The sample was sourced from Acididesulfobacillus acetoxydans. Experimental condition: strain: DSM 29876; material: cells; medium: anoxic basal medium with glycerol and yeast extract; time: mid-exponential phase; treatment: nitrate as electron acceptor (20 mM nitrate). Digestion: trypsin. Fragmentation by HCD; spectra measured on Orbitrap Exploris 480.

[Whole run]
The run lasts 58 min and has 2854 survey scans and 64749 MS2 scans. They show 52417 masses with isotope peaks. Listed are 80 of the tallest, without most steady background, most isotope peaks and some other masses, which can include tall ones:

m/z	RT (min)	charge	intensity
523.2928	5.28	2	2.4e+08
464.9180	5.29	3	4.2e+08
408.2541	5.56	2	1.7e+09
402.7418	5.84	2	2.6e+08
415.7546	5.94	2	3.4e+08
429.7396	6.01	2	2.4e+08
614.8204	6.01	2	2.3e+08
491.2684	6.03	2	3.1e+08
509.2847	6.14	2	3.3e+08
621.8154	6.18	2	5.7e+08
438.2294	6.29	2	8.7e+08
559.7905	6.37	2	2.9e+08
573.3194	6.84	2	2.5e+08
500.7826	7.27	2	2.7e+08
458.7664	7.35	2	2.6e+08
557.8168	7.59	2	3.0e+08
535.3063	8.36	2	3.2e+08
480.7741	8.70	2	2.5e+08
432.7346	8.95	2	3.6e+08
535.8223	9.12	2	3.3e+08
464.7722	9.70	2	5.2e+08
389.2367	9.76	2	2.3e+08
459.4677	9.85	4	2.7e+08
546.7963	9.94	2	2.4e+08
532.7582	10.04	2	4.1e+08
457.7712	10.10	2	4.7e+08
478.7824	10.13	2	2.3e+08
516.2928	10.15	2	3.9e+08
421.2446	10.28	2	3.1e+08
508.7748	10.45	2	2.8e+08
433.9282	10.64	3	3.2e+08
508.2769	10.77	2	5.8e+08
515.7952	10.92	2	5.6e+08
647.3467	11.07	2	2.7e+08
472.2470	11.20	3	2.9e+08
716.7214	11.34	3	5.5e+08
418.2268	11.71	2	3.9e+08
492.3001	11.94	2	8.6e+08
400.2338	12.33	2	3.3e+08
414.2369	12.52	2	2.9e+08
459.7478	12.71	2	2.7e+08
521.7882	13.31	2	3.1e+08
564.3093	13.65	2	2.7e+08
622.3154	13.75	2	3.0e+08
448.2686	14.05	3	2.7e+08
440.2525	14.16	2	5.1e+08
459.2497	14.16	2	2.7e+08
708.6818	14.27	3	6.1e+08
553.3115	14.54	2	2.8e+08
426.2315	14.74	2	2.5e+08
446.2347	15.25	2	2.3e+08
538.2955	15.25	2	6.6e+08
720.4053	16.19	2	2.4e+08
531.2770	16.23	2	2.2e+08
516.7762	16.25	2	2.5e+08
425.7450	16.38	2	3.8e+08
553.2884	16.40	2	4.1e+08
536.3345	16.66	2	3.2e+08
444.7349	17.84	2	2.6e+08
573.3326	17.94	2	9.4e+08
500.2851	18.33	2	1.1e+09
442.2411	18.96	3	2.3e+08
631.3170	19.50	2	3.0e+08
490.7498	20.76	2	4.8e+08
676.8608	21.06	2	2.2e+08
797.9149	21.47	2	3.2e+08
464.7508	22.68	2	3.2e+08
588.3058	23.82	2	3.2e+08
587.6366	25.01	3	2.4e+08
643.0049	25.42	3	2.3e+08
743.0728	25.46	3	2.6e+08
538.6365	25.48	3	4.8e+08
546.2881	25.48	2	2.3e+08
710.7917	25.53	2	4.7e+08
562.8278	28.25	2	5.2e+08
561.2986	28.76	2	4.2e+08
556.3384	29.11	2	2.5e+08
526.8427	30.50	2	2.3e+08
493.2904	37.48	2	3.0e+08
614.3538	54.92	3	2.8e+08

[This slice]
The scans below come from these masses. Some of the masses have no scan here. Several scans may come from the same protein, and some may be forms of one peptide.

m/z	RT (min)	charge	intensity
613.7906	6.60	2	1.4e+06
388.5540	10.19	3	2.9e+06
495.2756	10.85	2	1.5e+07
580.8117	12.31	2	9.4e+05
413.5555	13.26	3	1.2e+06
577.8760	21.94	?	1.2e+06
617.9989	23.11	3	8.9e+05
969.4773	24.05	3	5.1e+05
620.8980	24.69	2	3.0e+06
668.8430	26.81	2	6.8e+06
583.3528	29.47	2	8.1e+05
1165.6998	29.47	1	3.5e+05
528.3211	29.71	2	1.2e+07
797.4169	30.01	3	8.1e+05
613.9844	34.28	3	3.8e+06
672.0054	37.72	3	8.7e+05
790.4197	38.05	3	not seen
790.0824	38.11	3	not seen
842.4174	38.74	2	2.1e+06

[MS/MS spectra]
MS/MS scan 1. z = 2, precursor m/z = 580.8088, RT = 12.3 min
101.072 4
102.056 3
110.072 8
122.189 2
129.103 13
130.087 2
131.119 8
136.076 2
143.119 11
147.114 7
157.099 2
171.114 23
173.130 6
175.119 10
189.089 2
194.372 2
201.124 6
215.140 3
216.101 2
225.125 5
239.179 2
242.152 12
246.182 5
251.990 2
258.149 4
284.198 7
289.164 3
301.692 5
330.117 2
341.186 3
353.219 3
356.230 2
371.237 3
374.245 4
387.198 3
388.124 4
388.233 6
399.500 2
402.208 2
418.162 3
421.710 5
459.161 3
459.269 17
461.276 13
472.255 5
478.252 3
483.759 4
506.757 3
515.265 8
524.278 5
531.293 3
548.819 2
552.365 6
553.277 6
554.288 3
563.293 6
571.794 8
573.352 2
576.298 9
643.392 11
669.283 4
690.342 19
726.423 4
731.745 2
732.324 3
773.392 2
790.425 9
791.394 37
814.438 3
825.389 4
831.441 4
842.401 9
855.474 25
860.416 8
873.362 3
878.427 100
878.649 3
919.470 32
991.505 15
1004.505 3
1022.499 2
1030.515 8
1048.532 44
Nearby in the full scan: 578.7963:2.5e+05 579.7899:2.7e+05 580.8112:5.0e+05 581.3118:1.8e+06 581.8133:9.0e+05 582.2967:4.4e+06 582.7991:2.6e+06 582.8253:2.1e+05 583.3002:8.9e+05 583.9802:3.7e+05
Call: IQEM(+15.99)ALAVNR
ID confidence: 99%
Source protein: Phosphoribosylaminoimidazole-succinocarboxamide synthase (purC, A0A8S0W7N9)
Fragment ions: y8 919.470, y8-CH4SO 855.474, y4 459.269, b2 242.152, y6 643.392, y1 175.119, y7 790.425, y9-NH3 1030.515, y9-H2O^2+ 515.265, y3 388.233, b2-NH3 225.125, immonium Q 101.072, y2 289.164, y7-NH3^2+ 387.198, immonium E 102.056, b7 773.392
Probably co-isolated: LGLSTNDSQVK/2 at m/z 581.31, with y1 147.114, b2 171.114, y2 246.182, b3 284.198, y3 374.245, y4 461.276, y5 576.298, y6 690.342, y7 791.394, y8 878.427, y9 991.505, y10 1048.532

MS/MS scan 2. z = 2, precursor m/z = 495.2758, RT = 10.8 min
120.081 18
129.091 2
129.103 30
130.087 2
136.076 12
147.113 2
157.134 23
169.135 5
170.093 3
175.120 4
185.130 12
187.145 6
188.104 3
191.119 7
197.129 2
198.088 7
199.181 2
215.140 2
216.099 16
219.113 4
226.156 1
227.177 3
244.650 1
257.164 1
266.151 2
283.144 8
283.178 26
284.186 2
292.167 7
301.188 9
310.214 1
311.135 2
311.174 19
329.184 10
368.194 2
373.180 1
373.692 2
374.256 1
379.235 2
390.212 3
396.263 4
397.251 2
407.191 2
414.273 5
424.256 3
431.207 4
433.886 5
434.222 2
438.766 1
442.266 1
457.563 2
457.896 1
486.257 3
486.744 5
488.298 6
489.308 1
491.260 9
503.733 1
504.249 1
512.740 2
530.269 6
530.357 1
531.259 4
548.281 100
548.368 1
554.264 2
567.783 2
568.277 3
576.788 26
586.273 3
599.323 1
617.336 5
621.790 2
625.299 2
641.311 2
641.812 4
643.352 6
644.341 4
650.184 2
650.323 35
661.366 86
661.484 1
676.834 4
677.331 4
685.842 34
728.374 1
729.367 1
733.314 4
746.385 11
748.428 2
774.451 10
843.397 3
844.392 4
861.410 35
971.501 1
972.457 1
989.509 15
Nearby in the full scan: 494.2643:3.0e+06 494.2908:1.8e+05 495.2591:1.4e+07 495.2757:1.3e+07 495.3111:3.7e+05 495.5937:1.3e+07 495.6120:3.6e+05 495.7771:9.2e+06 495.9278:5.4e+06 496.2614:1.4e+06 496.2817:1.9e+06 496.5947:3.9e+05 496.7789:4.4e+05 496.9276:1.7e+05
Call: GGTILGTTNR
ID confidence: 99%
Source protein: ATP-dependent 6-phosphofructokinase (pfkA, A0A8S0WH36)
Fragment ions: y5 548.281, y6 661.366, b4-H2O 311.174, b3 216.099, b4 329.184, y7 774.451, y4 491.260, a4 301.188, b3-H2O 198.088, y6-H2O 643.352, y5-H2O 530.269, a5 414.273, y5-NH3 531.259, y1 175.120, y6-NH3 644.341, b5-H2O 424.256, y3 390.212, a3 188.104, b5 442.266
Probably co-isolated: LAFYKDEENRAK/3 at m/z 495.26, with y1 147.113, b2 185.130, y4 488.298, y5 617.336, y6 746.385, y7 861.410, y8 989.509

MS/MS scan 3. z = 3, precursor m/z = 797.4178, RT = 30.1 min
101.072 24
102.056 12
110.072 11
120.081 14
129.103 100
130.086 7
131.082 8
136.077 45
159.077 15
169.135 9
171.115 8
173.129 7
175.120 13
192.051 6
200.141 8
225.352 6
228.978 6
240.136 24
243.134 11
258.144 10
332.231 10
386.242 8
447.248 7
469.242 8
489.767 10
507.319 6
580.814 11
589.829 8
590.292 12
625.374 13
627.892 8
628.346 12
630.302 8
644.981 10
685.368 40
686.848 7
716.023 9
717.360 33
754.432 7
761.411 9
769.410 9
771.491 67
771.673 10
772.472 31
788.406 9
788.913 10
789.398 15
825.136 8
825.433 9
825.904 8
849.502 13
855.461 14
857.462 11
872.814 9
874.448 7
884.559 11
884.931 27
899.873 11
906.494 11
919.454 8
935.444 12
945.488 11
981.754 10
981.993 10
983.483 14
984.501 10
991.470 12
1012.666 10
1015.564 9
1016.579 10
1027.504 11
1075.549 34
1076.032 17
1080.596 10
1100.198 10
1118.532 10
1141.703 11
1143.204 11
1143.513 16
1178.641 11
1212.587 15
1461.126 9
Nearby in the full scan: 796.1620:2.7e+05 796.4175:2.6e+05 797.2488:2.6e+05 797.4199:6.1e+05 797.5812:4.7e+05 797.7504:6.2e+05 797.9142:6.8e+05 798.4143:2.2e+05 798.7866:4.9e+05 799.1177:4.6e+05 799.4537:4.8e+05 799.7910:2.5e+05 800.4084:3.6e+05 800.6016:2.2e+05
Call: GLYHVLHGTLSPMEGIGPDQLR
ID confidence: 90%
Source protein: Recombination protein RecR (recR, A0A8S0W1T3)
Fragment ions: immonium Y 136.077, y6 685.368, immonium Q 101.072, y11 1212.587, y8 855.461, y1 175.120, immonium E 102.056, y5 628.346, immonium H 110.072, b11-H2O^2+ 580.814, b11 1178.641, y9 984.501, b9^2+ 489.767, b2 171.115, b11^2+ 589.829

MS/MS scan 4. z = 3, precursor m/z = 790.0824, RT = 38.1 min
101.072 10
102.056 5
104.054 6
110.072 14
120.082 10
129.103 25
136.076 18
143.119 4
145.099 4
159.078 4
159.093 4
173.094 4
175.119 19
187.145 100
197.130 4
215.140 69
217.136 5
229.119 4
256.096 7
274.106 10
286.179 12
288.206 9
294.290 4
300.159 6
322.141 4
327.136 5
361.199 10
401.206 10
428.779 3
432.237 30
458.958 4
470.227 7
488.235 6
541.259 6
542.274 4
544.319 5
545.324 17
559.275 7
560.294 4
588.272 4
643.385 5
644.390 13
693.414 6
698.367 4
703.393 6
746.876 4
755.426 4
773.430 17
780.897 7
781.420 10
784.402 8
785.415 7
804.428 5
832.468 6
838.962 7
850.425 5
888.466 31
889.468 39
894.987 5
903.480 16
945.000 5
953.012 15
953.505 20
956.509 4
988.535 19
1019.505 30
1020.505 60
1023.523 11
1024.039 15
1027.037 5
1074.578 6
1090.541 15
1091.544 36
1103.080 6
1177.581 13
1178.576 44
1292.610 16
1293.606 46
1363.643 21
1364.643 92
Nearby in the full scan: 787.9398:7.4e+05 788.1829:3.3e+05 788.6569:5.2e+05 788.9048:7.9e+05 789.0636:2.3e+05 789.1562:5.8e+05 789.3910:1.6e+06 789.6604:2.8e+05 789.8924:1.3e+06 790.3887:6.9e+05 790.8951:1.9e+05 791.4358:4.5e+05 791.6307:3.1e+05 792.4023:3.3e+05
Call: YGTAAVEALREGAFGTMVALQGR
ID confidence: 90%
Source protein: ATP-dependent 6-phosphofructokinase (pfkA, A0A8S0WH36)
Fragment ions: y19^2+ 988.535, y1 175.119, immonium Y 136.076, y17^2+ 903.480, y20^2+ 1024.039, y18^2+ 953.012, immonium Q 101.072, immonium F 120.082, parent-NH3^3+ 784.402, y16^2+ 838.962, y21^2+ 1074.578, y22^2+ 1103.080, immonium M 104.054, y6 643.385, immonium E 102.056, y5 544.319, b3 322.141, y14^2+ 746.876
Probably co-isolated: TLADSAMDEVIAWR/2 at m/z 789.39, with b2 215.140, b3 286.179, y2 361.199, b4 401.206, y3 432.237, b5 488.235, y4 545.324, b6 559.275, y5 644.390, y6 773.430, y7 888.466, y8 1019.505, y9 1090.541, y12 1363.643

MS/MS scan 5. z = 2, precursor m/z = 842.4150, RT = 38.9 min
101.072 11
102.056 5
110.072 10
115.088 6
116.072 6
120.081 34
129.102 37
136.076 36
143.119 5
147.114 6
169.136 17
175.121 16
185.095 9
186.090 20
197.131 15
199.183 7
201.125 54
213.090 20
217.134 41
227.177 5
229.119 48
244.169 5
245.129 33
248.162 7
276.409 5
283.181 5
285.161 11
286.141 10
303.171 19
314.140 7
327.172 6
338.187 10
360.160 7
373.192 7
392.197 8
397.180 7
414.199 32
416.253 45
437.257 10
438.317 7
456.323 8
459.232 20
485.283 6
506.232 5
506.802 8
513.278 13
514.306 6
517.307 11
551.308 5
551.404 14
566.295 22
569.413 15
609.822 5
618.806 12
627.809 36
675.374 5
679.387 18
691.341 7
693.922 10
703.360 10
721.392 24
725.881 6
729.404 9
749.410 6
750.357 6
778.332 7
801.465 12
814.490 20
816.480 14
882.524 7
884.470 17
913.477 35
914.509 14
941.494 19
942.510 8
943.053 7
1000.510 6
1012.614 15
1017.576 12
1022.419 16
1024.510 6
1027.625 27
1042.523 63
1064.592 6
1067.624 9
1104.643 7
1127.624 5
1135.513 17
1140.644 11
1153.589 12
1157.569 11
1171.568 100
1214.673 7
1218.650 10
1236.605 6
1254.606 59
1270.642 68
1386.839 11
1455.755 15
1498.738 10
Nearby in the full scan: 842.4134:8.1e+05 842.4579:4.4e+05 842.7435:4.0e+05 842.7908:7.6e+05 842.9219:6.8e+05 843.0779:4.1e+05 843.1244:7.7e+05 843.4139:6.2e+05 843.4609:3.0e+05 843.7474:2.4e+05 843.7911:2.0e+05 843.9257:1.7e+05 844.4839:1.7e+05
Call: DLGQVEEAYLEVYR
ID confidence: 90%
Source protein: Phosphoribosylaminoimidazole-succinocarboxamide synthase (purC, A0A8S0W7N9)
Fragment ions: y9 1171.568, y10 1270.642, y8 1042.523, a2 201.125, b2 229.119, immonium Y 136.076, y7 913.477, b4 414.199, y4 566.295, y5 679.387, y1 175.121, b5 513.278, immonium Q 101.072, y3 437.257, y2 338.187, b3 286.141, y11-NH3^2+ 691.341, b4-NH3 397.180, y8-H2O 1024.510, immonium E 102.056
Probably co-isolated: ILKTIPVFDPFPDTGYGFTPATK/3 at m/z 842.45, with y1 147.114, b2 227.177, y2 248.162, y4 416.253, b4 456.323, y7 721.392, b9 1027.625, y12 1254.606, y14 1498.738

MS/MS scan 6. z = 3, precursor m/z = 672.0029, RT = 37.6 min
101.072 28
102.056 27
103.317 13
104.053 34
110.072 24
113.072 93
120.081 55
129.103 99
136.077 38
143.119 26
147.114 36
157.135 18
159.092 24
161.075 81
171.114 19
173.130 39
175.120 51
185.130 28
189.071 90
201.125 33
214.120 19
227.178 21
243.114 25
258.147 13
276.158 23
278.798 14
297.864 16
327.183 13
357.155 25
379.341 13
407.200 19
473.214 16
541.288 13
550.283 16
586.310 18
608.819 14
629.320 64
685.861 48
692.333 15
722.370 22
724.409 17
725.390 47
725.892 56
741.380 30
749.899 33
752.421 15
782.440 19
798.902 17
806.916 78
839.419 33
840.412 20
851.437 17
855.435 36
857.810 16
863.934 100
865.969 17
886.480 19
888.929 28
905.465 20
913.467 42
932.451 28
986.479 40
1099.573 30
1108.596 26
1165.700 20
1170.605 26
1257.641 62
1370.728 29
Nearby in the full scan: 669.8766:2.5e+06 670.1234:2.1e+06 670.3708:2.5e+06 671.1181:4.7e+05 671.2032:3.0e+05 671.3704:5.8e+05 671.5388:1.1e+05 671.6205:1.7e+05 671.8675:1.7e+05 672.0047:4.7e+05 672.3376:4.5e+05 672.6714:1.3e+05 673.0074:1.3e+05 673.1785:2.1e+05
Call: GMVNNQLSALFFREMEK
ID confidence: 99%
Source protein: Phosphoribosylaminoimidazole-succinocarboxamide synthase (purC, A0A8S0W7N9)
Fragment ions: y14^2+ 863.934, y1-H2O 129.103, b2 189.071, a2 161.075, y13^2+ 806.916, y10^2+ 629.320, y10 1257.641, immonium F 120.081, y11^2+ 685.861, y15^2+ 913.467, y7 986.479, internal LS-CO 173.130, y14-NH3^2+ 855.435, y1 147.114, immonium M 104.053, y12^2+ 749.899, y6 839.419, internal LS 201.125, y8 1099.573, y12-NH3^2+ 741.380, y11 1370.728, internal AL 185.130, immonium Q 101.072, immonium E 102.056, y9 1170.605, internal NNQ 357.155, y2 276.158, internal VN 214.120, y3 407.200, internal AL-CO 157.135, y8^2+ 550.283, y5 692.333, y2-H2O 258.147, y8-H2O^2+ 541.288

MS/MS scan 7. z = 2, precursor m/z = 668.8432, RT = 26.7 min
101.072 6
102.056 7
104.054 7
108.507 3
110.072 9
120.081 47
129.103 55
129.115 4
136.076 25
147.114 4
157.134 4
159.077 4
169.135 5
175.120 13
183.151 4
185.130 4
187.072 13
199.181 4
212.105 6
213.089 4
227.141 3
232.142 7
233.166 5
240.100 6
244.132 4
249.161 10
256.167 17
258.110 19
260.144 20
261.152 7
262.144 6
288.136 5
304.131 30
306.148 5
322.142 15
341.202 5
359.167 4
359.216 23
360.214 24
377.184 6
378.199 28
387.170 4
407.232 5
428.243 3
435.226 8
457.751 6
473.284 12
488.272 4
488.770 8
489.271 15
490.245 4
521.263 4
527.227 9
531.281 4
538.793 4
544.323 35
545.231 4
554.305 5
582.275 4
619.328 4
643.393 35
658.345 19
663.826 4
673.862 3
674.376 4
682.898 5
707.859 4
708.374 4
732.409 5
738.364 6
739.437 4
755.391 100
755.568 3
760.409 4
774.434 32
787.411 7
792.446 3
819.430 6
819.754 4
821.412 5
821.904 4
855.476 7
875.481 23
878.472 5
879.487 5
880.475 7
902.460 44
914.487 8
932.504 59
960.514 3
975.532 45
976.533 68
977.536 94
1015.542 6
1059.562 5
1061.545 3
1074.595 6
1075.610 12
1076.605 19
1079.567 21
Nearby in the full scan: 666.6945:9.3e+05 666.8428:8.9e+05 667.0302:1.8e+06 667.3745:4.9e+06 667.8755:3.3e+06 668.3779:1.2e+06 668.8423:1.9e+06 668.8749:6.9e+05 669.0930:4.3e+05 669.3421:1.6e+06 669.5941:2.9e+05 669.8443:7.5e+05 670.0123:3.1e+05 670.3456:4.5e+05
Against scan 4, this peptide measures about 1031.55 Da lighter. Shared peaks include scan 4's y1, y5 and y6.
Call: EGAFGTMVALQGR
ID confidence: 99%
Source protein: ATP-dependent 6-phosphofructokinase (pfkA, A0A8S0WH36)
Fragment ions: y9 932.504, immonium F 120.081, y5 544.323, y6 643.393, y7 774.434, y8 875.481, y10 1079.567, b3 258.110, y1 175.120, b2 187.072, y4 473.284, y9-H2O 914.487, a1 102.056, y2 232.142, immonium M 104.054, b3-H2O 240.100, internal AFGT 377.184, immonium Q 101.072, y9-H2O^2+ 457.751, internal FGT-H2O 288.136, internal FGT 306.148, y10-H2O^2+ 531.281, b4-H2O 387.170, immonium R 129.115, a2 159.077
Probably co-isolated: MKVPSFELQVR/2 at m/z 667.37, with b2 260.144, b3 359.216, y7 878.472, y8 975.532, y9 1074.595

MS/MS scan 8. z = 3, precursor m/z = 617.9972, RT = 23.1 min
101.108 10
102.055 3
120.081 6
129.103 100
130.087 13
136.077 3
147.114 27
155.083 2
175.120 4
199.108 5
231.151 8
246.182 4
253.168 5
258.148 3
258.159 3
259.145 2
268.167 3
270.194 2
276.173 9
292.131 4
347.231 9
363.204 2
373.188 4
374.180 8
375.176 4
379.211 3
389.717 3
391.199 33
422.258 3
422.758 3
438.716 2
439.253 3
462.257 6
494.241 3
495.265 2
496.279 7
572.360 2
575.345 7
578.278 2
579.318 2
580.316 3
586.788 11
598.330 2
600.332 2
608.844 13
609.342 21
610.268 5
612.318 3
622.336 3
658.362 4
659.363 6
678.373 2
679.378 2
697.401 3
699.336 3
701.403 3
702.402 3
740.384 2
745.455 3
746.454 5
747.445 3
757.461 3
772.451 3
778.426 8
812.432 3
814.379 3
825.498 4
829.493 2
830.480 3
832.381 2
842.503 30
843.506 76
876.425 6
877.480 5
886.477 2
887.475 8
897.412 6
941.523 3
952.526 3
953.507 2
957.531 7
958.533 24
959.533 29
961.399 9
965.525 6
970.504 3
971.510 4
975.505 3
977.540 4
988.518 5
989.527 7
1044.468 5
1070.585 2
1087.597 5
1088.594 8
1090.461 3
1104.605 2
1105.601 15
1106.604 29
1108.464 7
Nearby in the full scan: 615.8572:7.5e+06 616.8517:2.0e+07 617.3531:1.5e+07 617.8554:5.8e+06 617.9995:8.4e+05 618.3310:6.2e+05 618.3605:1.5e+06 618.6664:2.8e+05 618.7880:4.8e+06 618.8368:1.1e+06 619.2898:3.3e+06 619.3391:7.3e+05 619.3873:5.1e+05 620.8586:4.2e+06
Call: AADRYGIEVVGVKDGFR
ID confidence: 99%
Source protein: ATP-dependent 6-phosphofructokinase (pfkA, A0A8S0WH36)
Fragment ions: y9-NH3 959.533, y10 1105.601, immonium K 101.108, y7 778.426, y10-NH3 1088.594, b8 876.425, immonium F 120.081, y10-H2O 1087.597, y1 175.120, immonium Y 136.077, b9 975.505, y5 622.336, y8^2+ 439.253, immonium E 102.055, y3 379.211, y7^2+ 389.717, y4 494.241, parent-NH3^3+ 612.318, b8^2+ 438.716
Probably co-isolated: KFDPGILDTVK/2 at m/z 616.85, with y1 147.114, y2 246.182, b2 276.173, y3 347.231, b3 391.199, y4 462.257, y5 575.345, b6 658.362, y7 745.455, y8 842.503, b8 886.477, y9 957.531, y10 1104.605

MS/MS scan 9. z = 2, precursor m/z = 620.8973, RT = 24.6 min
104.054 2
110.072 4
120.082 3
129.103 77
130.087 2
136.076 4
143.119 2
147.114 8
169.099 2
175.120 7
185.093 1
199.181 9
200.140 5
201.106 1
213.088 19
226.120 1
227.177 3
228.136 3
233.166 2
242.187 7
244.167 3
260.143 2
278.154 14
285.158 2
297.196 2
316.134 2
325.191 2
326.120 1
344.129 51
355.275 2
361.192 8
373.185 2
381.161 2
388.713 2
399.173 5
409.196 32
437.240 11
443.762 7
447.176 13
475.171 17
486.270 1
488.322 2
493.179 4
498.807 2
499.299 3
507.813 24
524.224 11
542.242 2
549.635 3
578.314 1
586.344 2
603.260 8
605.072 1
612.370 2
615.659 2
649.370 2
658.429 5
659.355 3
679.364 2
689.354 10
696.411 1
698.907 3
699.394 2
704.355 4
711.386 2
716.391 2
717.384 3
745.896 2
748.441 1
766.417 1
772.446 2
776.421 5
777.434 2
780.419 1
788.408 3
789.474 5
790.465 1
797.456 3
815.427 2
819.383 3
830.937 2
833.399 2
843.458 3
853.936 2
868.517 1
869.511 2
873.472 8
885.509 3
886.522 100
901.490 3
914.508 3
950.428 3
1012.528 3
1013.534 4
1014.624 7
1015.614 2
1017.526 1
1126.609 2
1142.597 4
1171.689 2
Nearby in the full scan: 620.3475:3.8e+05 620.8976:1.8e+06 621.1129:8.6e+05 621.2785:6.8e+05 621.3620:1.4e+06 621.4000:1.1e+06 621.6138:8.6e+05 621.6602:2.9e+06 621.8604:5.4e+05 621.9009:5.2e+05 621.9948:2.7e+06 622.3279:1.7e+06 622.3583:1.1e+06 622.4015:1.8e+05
Call: LLKPMGILVTR
ID confidence: 99%
Source protein: Recombination protein RecR (recR, A0A8S0W1T3)
Fragment ions: y8 886.522, y9^2+ 507.813, a2 199.181, y1 175.120, y9 1014.624, y8^2+ 443.762, y6 658.429, y7 789.474, y9-NH3^2+ 499.299, b2 227.177, y9-H2O^2+ 498.807, y7-NH3 772.446, y4 488.322, b3 355.275, immonium M 104.054, y8-H2O 868.517
Probably co-isolated: IFGVKDKANVVPAGVIPPTSSSGIK/4 at m/z 621.11, with y1 147.114, y6 578.314, y7 679.364, y8 776.421, y9 873.472, b11 1171.689

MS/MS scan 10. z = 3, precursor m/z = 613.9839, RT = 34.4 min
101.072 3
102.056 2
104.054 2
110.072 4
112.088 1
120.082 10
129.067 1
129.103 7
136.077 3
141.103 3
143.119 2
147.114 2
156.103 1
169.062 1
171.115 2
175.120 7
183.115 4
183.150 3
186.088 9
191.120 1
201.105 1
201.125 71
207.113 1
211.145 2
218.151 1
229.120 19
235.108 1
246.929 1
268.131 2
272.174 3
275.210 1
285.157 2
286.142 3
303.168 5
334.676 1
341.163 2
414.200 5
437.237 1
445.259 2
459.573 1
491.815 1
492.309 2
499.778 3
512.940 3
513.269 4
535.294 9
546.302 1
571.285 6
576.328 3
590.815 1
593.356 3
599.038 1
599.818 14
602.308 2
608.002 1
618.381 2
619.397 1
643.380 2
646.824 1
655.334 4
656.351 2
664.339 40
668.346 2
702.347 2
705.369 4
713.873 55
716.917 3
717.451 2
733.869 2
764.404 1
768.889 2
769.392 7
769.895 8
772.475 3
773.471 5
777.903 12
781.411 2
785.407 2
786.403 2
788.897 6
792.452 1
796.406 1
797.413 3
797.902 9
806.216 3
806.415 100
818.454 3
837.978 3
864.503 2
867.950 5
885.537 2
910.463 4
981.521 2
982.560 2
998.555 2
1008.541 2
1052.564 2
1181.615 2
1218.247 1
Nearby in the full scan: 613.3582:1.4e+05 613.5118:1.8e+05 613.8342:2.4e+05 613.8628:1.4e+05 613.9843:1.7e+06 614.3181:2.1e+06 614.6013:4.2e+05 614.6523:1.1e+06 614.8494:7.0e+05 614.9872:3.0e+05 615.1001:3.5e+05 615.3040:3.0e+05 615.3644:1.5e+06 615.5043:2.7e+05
Against scan 5, this peptide measures about 156.11 Da heavier. Shared peaks include scan 5's b2, b3, b4, b5 and y1.
Call: DLGQVEEAYLEVYRR
ID confidence: 99%
Source protein: Phosphoribosylaminoimidazole-succinocarboxamide synthase (purC, A0A8S0W7N9)
Fragment ions: y13^2+ 806.415, a2 201.125, y11^2+ 713.873, y10^2+ 664.339, b2 229.120, y9^2+ 599.818, y12^2+ 777.903, y8^2+ 535.294, y13-NH3^2+ 797.902, internal GQ 186.088, y12-NH3^2+ isotope 769.895, y1 175.120, y12-NH3^2+ 769.392, b4 414.200, b5 513.269, y5-NH3 705.369, y10-H2O^2+ 655.334, b3 286.142, y7^2+ 499.778, y4-NH3 576.328, y13-H2O^2+ 797.413, y4 593.356, immonium Q 101.072, immonium Y 136.077, y6-NH3 818.454, b3-H2O 268.131, y7-NH3 981.521, internal LG 171.115, internal GQV 285.157, y8-NH3 1052.564, immonium E 102.056, internal LG-CO 143.119, y7 998.555, internal AY 235.108, y9-H2O^2+ 590.815, immonium R-NH3 112.088, internal AY-CO 207.113

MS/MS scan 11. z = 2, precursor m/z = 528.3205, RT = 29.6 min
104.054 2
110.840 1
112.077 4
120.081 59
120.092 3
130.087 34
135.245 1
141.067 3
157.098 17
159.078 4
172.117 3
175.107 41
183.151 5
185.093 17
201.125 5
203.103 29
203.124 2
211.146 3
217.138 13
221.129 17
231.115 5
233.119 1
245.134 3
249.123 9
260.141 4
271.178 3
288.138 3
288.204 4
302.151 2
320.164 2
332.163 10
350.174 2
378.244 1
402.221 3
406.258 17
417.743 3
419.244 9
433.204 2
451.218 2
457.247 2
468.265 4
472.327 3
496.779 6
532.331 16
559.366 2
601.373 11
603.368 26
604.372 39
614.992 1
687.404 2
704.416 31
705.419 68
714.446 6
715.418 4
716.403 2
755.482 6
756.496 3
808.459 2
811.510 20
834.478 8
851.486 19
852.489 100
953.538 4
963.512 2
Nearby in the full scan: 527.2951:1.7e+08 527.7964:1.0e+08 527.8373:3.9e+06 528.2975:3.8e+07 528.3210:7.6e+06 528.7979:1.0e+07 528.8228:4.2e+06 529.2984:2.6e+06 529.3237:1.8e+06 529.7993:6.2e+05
Call: MIPLEVVVR
ID confidence: 90%
Source protein: Phosphoribosylaminoimidazole-succinocarboxamide synthase (purC, A0A8S0W7N9)
Fragment ions: y7 811.510, y7^2+ 406.258, a2 217.138, y5 601.373, b2 245.134, y4 472.327, immonium M 104.054
Probably co-isolated: TTFTALMLR/2 at m/z 527.29, with b2 203.103, y2 288.204, b3 350.174, y3 419.244, y4 532.331, y5 603.368, y6 704.416, y7 851.486

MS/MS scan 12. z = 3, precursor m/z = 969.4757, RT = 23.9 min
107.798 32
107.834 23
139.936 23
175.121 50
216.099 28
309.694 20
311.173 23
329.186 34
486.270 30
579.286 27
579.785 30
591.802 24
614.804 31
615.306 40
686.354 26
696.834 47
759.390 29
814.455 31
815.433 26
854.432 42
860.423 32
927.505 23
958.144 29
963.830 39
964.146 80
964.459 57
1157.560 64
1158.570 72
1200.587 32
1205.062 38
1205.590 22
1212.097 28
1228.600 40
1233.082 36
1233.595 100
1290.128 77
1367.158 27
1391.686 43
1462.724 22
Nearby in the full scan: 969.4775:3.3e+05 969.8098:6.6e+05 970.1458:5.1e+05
Compared with scan 2, this peptide measures about 1916.87 Da heavier. Shared peaks include scan 2's b3, b4 and y1.
Call: GGTILGTTNRDNPFAYAGGGGDKAEPVDR
ID confidence: 90%
Source protein: ATP-dependent 6-phosphofructokinase (pfkA, A0A8S0WH36)
Fragment ions: y12 isotope 1158.570, y12 1157.560, y1 175.121, y14 1391.686, y5 615.306, y13 1228.600, y24^2+ 1233.082, b4 329.186, b12 1200.587, y13^2+ 614.804, y7 814.455, y4 486.270, y12^2+ isotope 579.785, b3 216.099, y12^2+ 579.286, b9 815.433, y6 686.354, b12-H2O^2+ 591.802, b4-H2O 311.173, y15 1462.724

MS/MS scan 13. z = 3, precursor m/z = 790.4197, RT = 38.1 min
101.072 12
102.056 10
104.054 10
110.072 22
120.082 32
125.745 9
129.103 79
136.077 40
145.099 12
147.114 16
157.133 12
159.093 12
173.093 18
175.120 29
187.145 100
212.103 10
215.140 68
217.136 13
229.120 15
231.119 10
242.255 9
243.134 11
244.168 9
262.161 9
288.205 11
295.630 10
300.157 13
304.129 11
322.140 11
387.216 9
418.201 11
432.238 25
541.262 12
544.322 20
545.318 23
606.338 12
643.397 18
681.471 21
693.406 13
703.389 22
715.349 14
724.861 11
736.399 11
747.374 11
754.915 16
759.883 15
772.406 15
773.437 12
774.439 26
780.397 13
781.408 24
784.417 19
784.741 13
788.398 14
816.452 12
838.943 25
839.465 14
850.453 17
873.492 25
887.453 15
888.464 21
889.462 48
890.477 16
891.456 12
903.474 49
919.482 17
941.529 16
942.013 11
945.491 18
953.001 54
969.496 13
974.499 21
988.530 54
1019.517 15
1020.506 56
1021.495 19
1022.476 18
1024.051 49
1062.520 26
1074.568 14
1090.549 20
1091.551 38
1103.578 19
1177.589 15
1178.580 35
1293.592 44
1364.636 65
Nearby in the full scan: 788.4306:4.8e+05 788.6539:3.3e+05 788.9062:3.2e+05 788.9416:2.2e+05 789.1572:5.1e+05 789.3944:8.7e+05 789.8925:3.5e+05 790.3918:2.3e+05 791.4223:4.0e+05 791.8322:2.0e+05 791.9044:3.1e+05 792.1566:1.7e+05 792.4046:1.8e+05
Call: YGTAAVEALREGAFGTMVALQGR picked at isotope +1
ID confidence: 90%
Source protein: ATP-dependent 6-phosphofructokinase (pfkA, A0A8S0WH36)
Fragment ions: y18^2+ 953.001, y19^2+ 988.530, y17^2+ 903.474, y20^2+ 1024.051, immonium Y 136.077, immonium F 120.082, y1 175.120, y7 774.439, y10-NH3 1062.520, y16^2+ 838.943, y5 544.322, y6 643.397, y21^2+ 1074.568, internal AVE 300.157, immonium Q 101.072, b3 322.140, b3-H2O 304.129, b15^2+ 747.374, immonium E 102.056, immonium M 104.054

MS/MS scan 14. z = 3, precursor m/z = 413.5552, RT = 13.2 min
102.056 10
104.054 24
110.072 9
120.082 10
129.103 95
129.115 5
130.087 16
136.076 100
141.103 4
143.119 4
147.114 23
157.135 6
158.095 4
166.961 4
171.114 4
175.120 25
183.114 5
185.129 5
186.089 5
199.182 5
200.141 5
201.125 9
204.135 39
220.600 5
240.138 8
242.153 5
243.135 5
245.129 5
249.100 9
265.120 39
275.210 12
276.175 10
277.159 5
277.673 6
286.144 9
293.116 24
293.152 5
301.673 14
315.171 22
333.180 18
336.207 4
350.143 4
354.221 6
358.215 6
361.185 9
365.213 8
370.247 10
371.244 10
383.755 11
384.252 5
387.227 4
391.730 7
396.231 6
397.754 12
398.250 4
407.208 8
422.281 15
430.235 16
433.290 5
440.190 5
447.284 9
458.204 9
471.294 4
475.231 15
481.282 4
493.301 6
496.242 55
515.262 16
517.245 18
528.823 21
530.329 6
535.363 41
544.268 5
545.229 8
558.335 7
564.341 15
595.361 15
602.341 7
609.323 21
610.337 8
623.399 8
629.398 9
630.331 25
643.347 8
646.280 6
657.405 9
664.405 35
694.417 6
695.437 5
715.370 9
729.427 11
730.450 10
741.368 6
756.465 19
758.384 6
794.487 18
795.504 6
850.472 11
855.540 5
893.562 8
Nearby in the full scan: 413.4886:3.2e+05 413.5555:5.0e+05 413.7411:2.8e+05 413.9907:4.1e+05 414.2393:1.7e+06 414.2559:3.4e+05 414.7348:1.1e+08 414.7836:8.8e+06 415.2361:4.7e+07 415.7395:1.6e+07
Call: MEKGALLYEGK
ID confidence: 99%
Source protein: Phosphoribosylaminoimidazole-succinocarboxamide synthase (purC, A0A8S0W7N9)
Fragment ions: immonium Y 136.076, y1-H2O 129.103, y4 496.242, y2 204.135, b6 630.331, immonium M 104.054, y1 147.114, y3-H2O 315.171, y5 609.323, y3 333.180, b5 517.245, y1-NH3 130.087, y8 850.472, internal KGAL 370.247, immonium E 102.056, b3-H2O^2+ 186.089

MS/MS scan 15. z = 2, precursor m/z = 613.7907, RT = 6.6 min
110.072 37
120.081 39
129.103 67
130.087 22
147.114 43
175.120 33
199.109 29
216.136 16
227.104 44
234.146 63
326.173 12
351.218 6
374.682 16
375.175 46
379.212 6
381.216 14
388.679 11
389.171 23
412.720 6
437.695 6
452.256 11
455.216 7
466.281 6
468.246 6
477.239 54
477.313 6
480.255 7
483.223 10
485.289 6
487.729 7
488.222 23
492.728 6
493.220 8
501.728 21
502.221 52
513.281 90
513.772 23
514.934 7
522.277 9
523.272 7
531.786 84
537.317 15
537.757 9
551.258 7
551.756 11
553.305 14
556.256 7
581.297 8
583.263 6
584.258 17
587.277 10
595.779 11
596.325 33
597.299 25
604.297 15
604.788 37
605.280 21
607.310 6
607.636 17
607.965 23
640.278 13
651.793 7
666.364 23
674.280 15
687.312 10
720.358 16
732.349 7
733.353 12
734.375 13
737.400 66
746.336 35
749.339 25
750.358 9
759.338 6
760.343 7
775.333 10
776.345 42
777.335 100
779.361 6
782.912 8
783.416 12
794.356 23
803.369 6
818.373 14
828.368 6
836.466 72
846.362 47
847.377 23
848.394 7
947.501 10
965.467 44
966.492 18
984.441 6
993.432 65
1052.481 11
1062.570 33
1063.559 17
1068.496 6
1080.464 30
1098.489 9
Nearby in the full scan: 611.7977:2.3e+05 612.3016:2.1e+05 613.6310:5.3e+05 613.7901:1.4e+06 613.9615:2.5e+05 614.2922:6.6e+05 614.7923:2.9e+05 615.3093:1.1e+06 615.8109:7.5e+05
Call: GTDERDTAFSK
ID confidence: 99%
Source protein: Peptidase S9, prolyl oligopeptidase, catalytic domain protein (DEACI_0793, A0A8S0W533)
Fragment ions: y1-H2O 129.103, b9 993.432, y2 234.146, y8^2+ 477.239, b8 846.362, y1 147.114, immonium F 120.081, parent-H2O^2+ 604.788, b10 1080.464, b9-H2O^2+ 488.222, y1-NH3 130.087, parent-NH3^2+ 605.280, y2-H2O 216.136, b6 674.280, y3 381.216, a8 818.373, y5 553.305, y4 452.256, b7 775.333, y9 1068.496, y7^2+ 412.720

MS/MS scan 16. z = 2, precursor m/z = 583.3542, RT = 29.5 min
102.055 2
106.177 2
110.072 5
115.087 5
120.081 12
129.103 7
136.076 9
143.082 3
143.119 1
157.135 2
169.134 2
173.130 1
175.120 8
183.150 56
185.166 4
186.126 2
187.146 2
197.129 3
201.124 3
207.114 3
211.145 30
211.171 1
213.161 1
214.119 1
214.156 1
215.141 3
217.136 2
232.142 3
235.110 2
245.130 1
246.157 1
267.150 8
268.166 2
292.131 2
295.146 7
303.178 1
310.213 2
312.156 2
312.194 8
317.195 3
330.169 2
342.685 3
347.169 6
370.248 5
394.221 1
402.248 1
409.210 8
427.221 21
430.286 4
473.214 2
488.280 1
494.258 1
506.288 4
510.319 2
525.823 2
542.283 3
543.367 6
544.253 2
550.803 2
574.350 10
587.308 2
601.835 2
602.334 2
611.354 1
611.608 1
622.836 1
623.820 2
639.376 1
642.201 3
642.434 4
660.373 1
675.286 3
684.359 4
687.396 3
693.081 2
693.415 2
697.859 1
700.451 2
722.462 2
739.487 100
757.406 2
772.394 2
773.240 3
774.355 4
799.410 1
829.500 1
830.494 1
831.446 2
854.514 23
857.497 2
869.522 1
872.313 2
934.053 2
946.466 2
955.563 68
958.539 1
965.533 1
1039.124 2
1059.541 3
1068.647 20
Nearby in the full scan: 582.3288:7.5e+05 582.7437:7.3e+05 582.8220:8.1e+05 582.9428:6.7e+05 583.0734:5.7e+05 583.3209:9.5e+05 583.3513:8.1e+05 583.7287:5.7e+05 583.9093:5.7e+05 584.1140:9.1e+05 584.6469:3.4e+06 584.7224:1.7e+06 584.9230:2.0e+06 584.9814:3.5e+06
Call: PLTDPVLLAAR
ID confidence: 99%
Source protein: ATP-dependent 6-phosphofructokinase (pfkA, A0A8S0WH36)
Fragment ions: y7 739.487, y9 955.563, a2 183.150, b2 211.145, y8 854.514, b4 427.221, y10 1068.647, parent-H2O^2+ 574.350, b3 312.194, b4-H2O 409.210, y1 175.120, y5 543.367, y7^2+ 370.248, internal AA-CO 115.087, y6 642.434, internal VL-CO 185.166, internal PV 197.129, internal AA 143.082, internal LT 215.141, y3 317.195, internal PV-CO 169.134, internal LTD 330.169, internal LT-CO 187.146, internal PVL 310.213, internal DPV 312.156, y7-NH3 722.462, y10-H2O^2+ 525.823, y2 246.157, internal VL 213.161

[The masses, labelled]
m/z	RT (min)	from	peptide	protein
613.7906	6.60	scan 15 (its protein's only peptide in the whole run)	GTDERDTAFSK	Peptidase S9, prolyl oligopeptidase, catalytic domain protein (A0A8S0W533) (rests on one peptide)
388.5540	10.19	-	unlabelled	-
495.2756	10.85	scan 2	GGTILGTTNR	pfkA
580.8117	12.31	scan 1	IQEM(+15.99)ALAVNR	purC
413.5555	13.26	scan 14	MEKGALLYEGK	purC
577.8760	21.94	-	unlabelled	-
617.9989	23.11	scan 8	AADRYGIEVVGVKDGFR	pfkA
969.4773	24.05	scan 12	GGTILGTTNRDNPFAYAGGGGDKAEPVDR	pfkA
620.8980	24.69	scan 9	LLKPMGILVTR	recR
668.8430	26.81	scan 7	EGAFGTMVALQGR	pfkA
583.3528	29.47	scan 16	PLTDPVLLAAR	pfkA
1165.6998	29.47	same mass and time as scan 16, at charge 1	PLTDPVLLAAR	pfkA
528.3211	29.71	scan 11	MIPLEVVVR	purC
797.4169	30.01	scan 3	GLYHVLHGTLSPMEGIGPDQLR	recR
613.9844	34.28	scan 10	DLGQVEEAYLEVYRR	purC
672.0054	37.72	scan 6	GMVNNQLSALFFREMEK	purC
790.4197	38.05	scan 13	YGTAAVEALREGAFGTMVALQGR picked at isotope +1	pfkA
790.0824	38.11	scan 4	YGTAAVEALREGAFGTMVALQGR	pfkA
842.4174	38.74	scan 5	DLGQVEEAYLEVYR	purC

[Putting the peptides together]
- Scans 1, 5, 6, 10, 11 and 14: 6 peptides of Phosphoribosylaminoimidazole-succinocarboxamide synthase (purC, A0A8S0W7N9). These scans cover residues 1-11, 47-63, 86-94, 151-160 and 217-231 of its 238 residues.
- Scans 2, 4, 7, 8, 12, 13 and 16: 6 peptides of ATP-dependent 6-phosphofructokinase (pfkA, A0A8S0WH36). These scans cover residues 26-42, 64-92, 301-323 and 341-351 of its 359 residues.
- Scans 3 and 9: 2 peptides of Recombination protein RecR (recR, A0A8S0W1T3). These scans cover residues 104-125 and 159-169 of its 198 residues.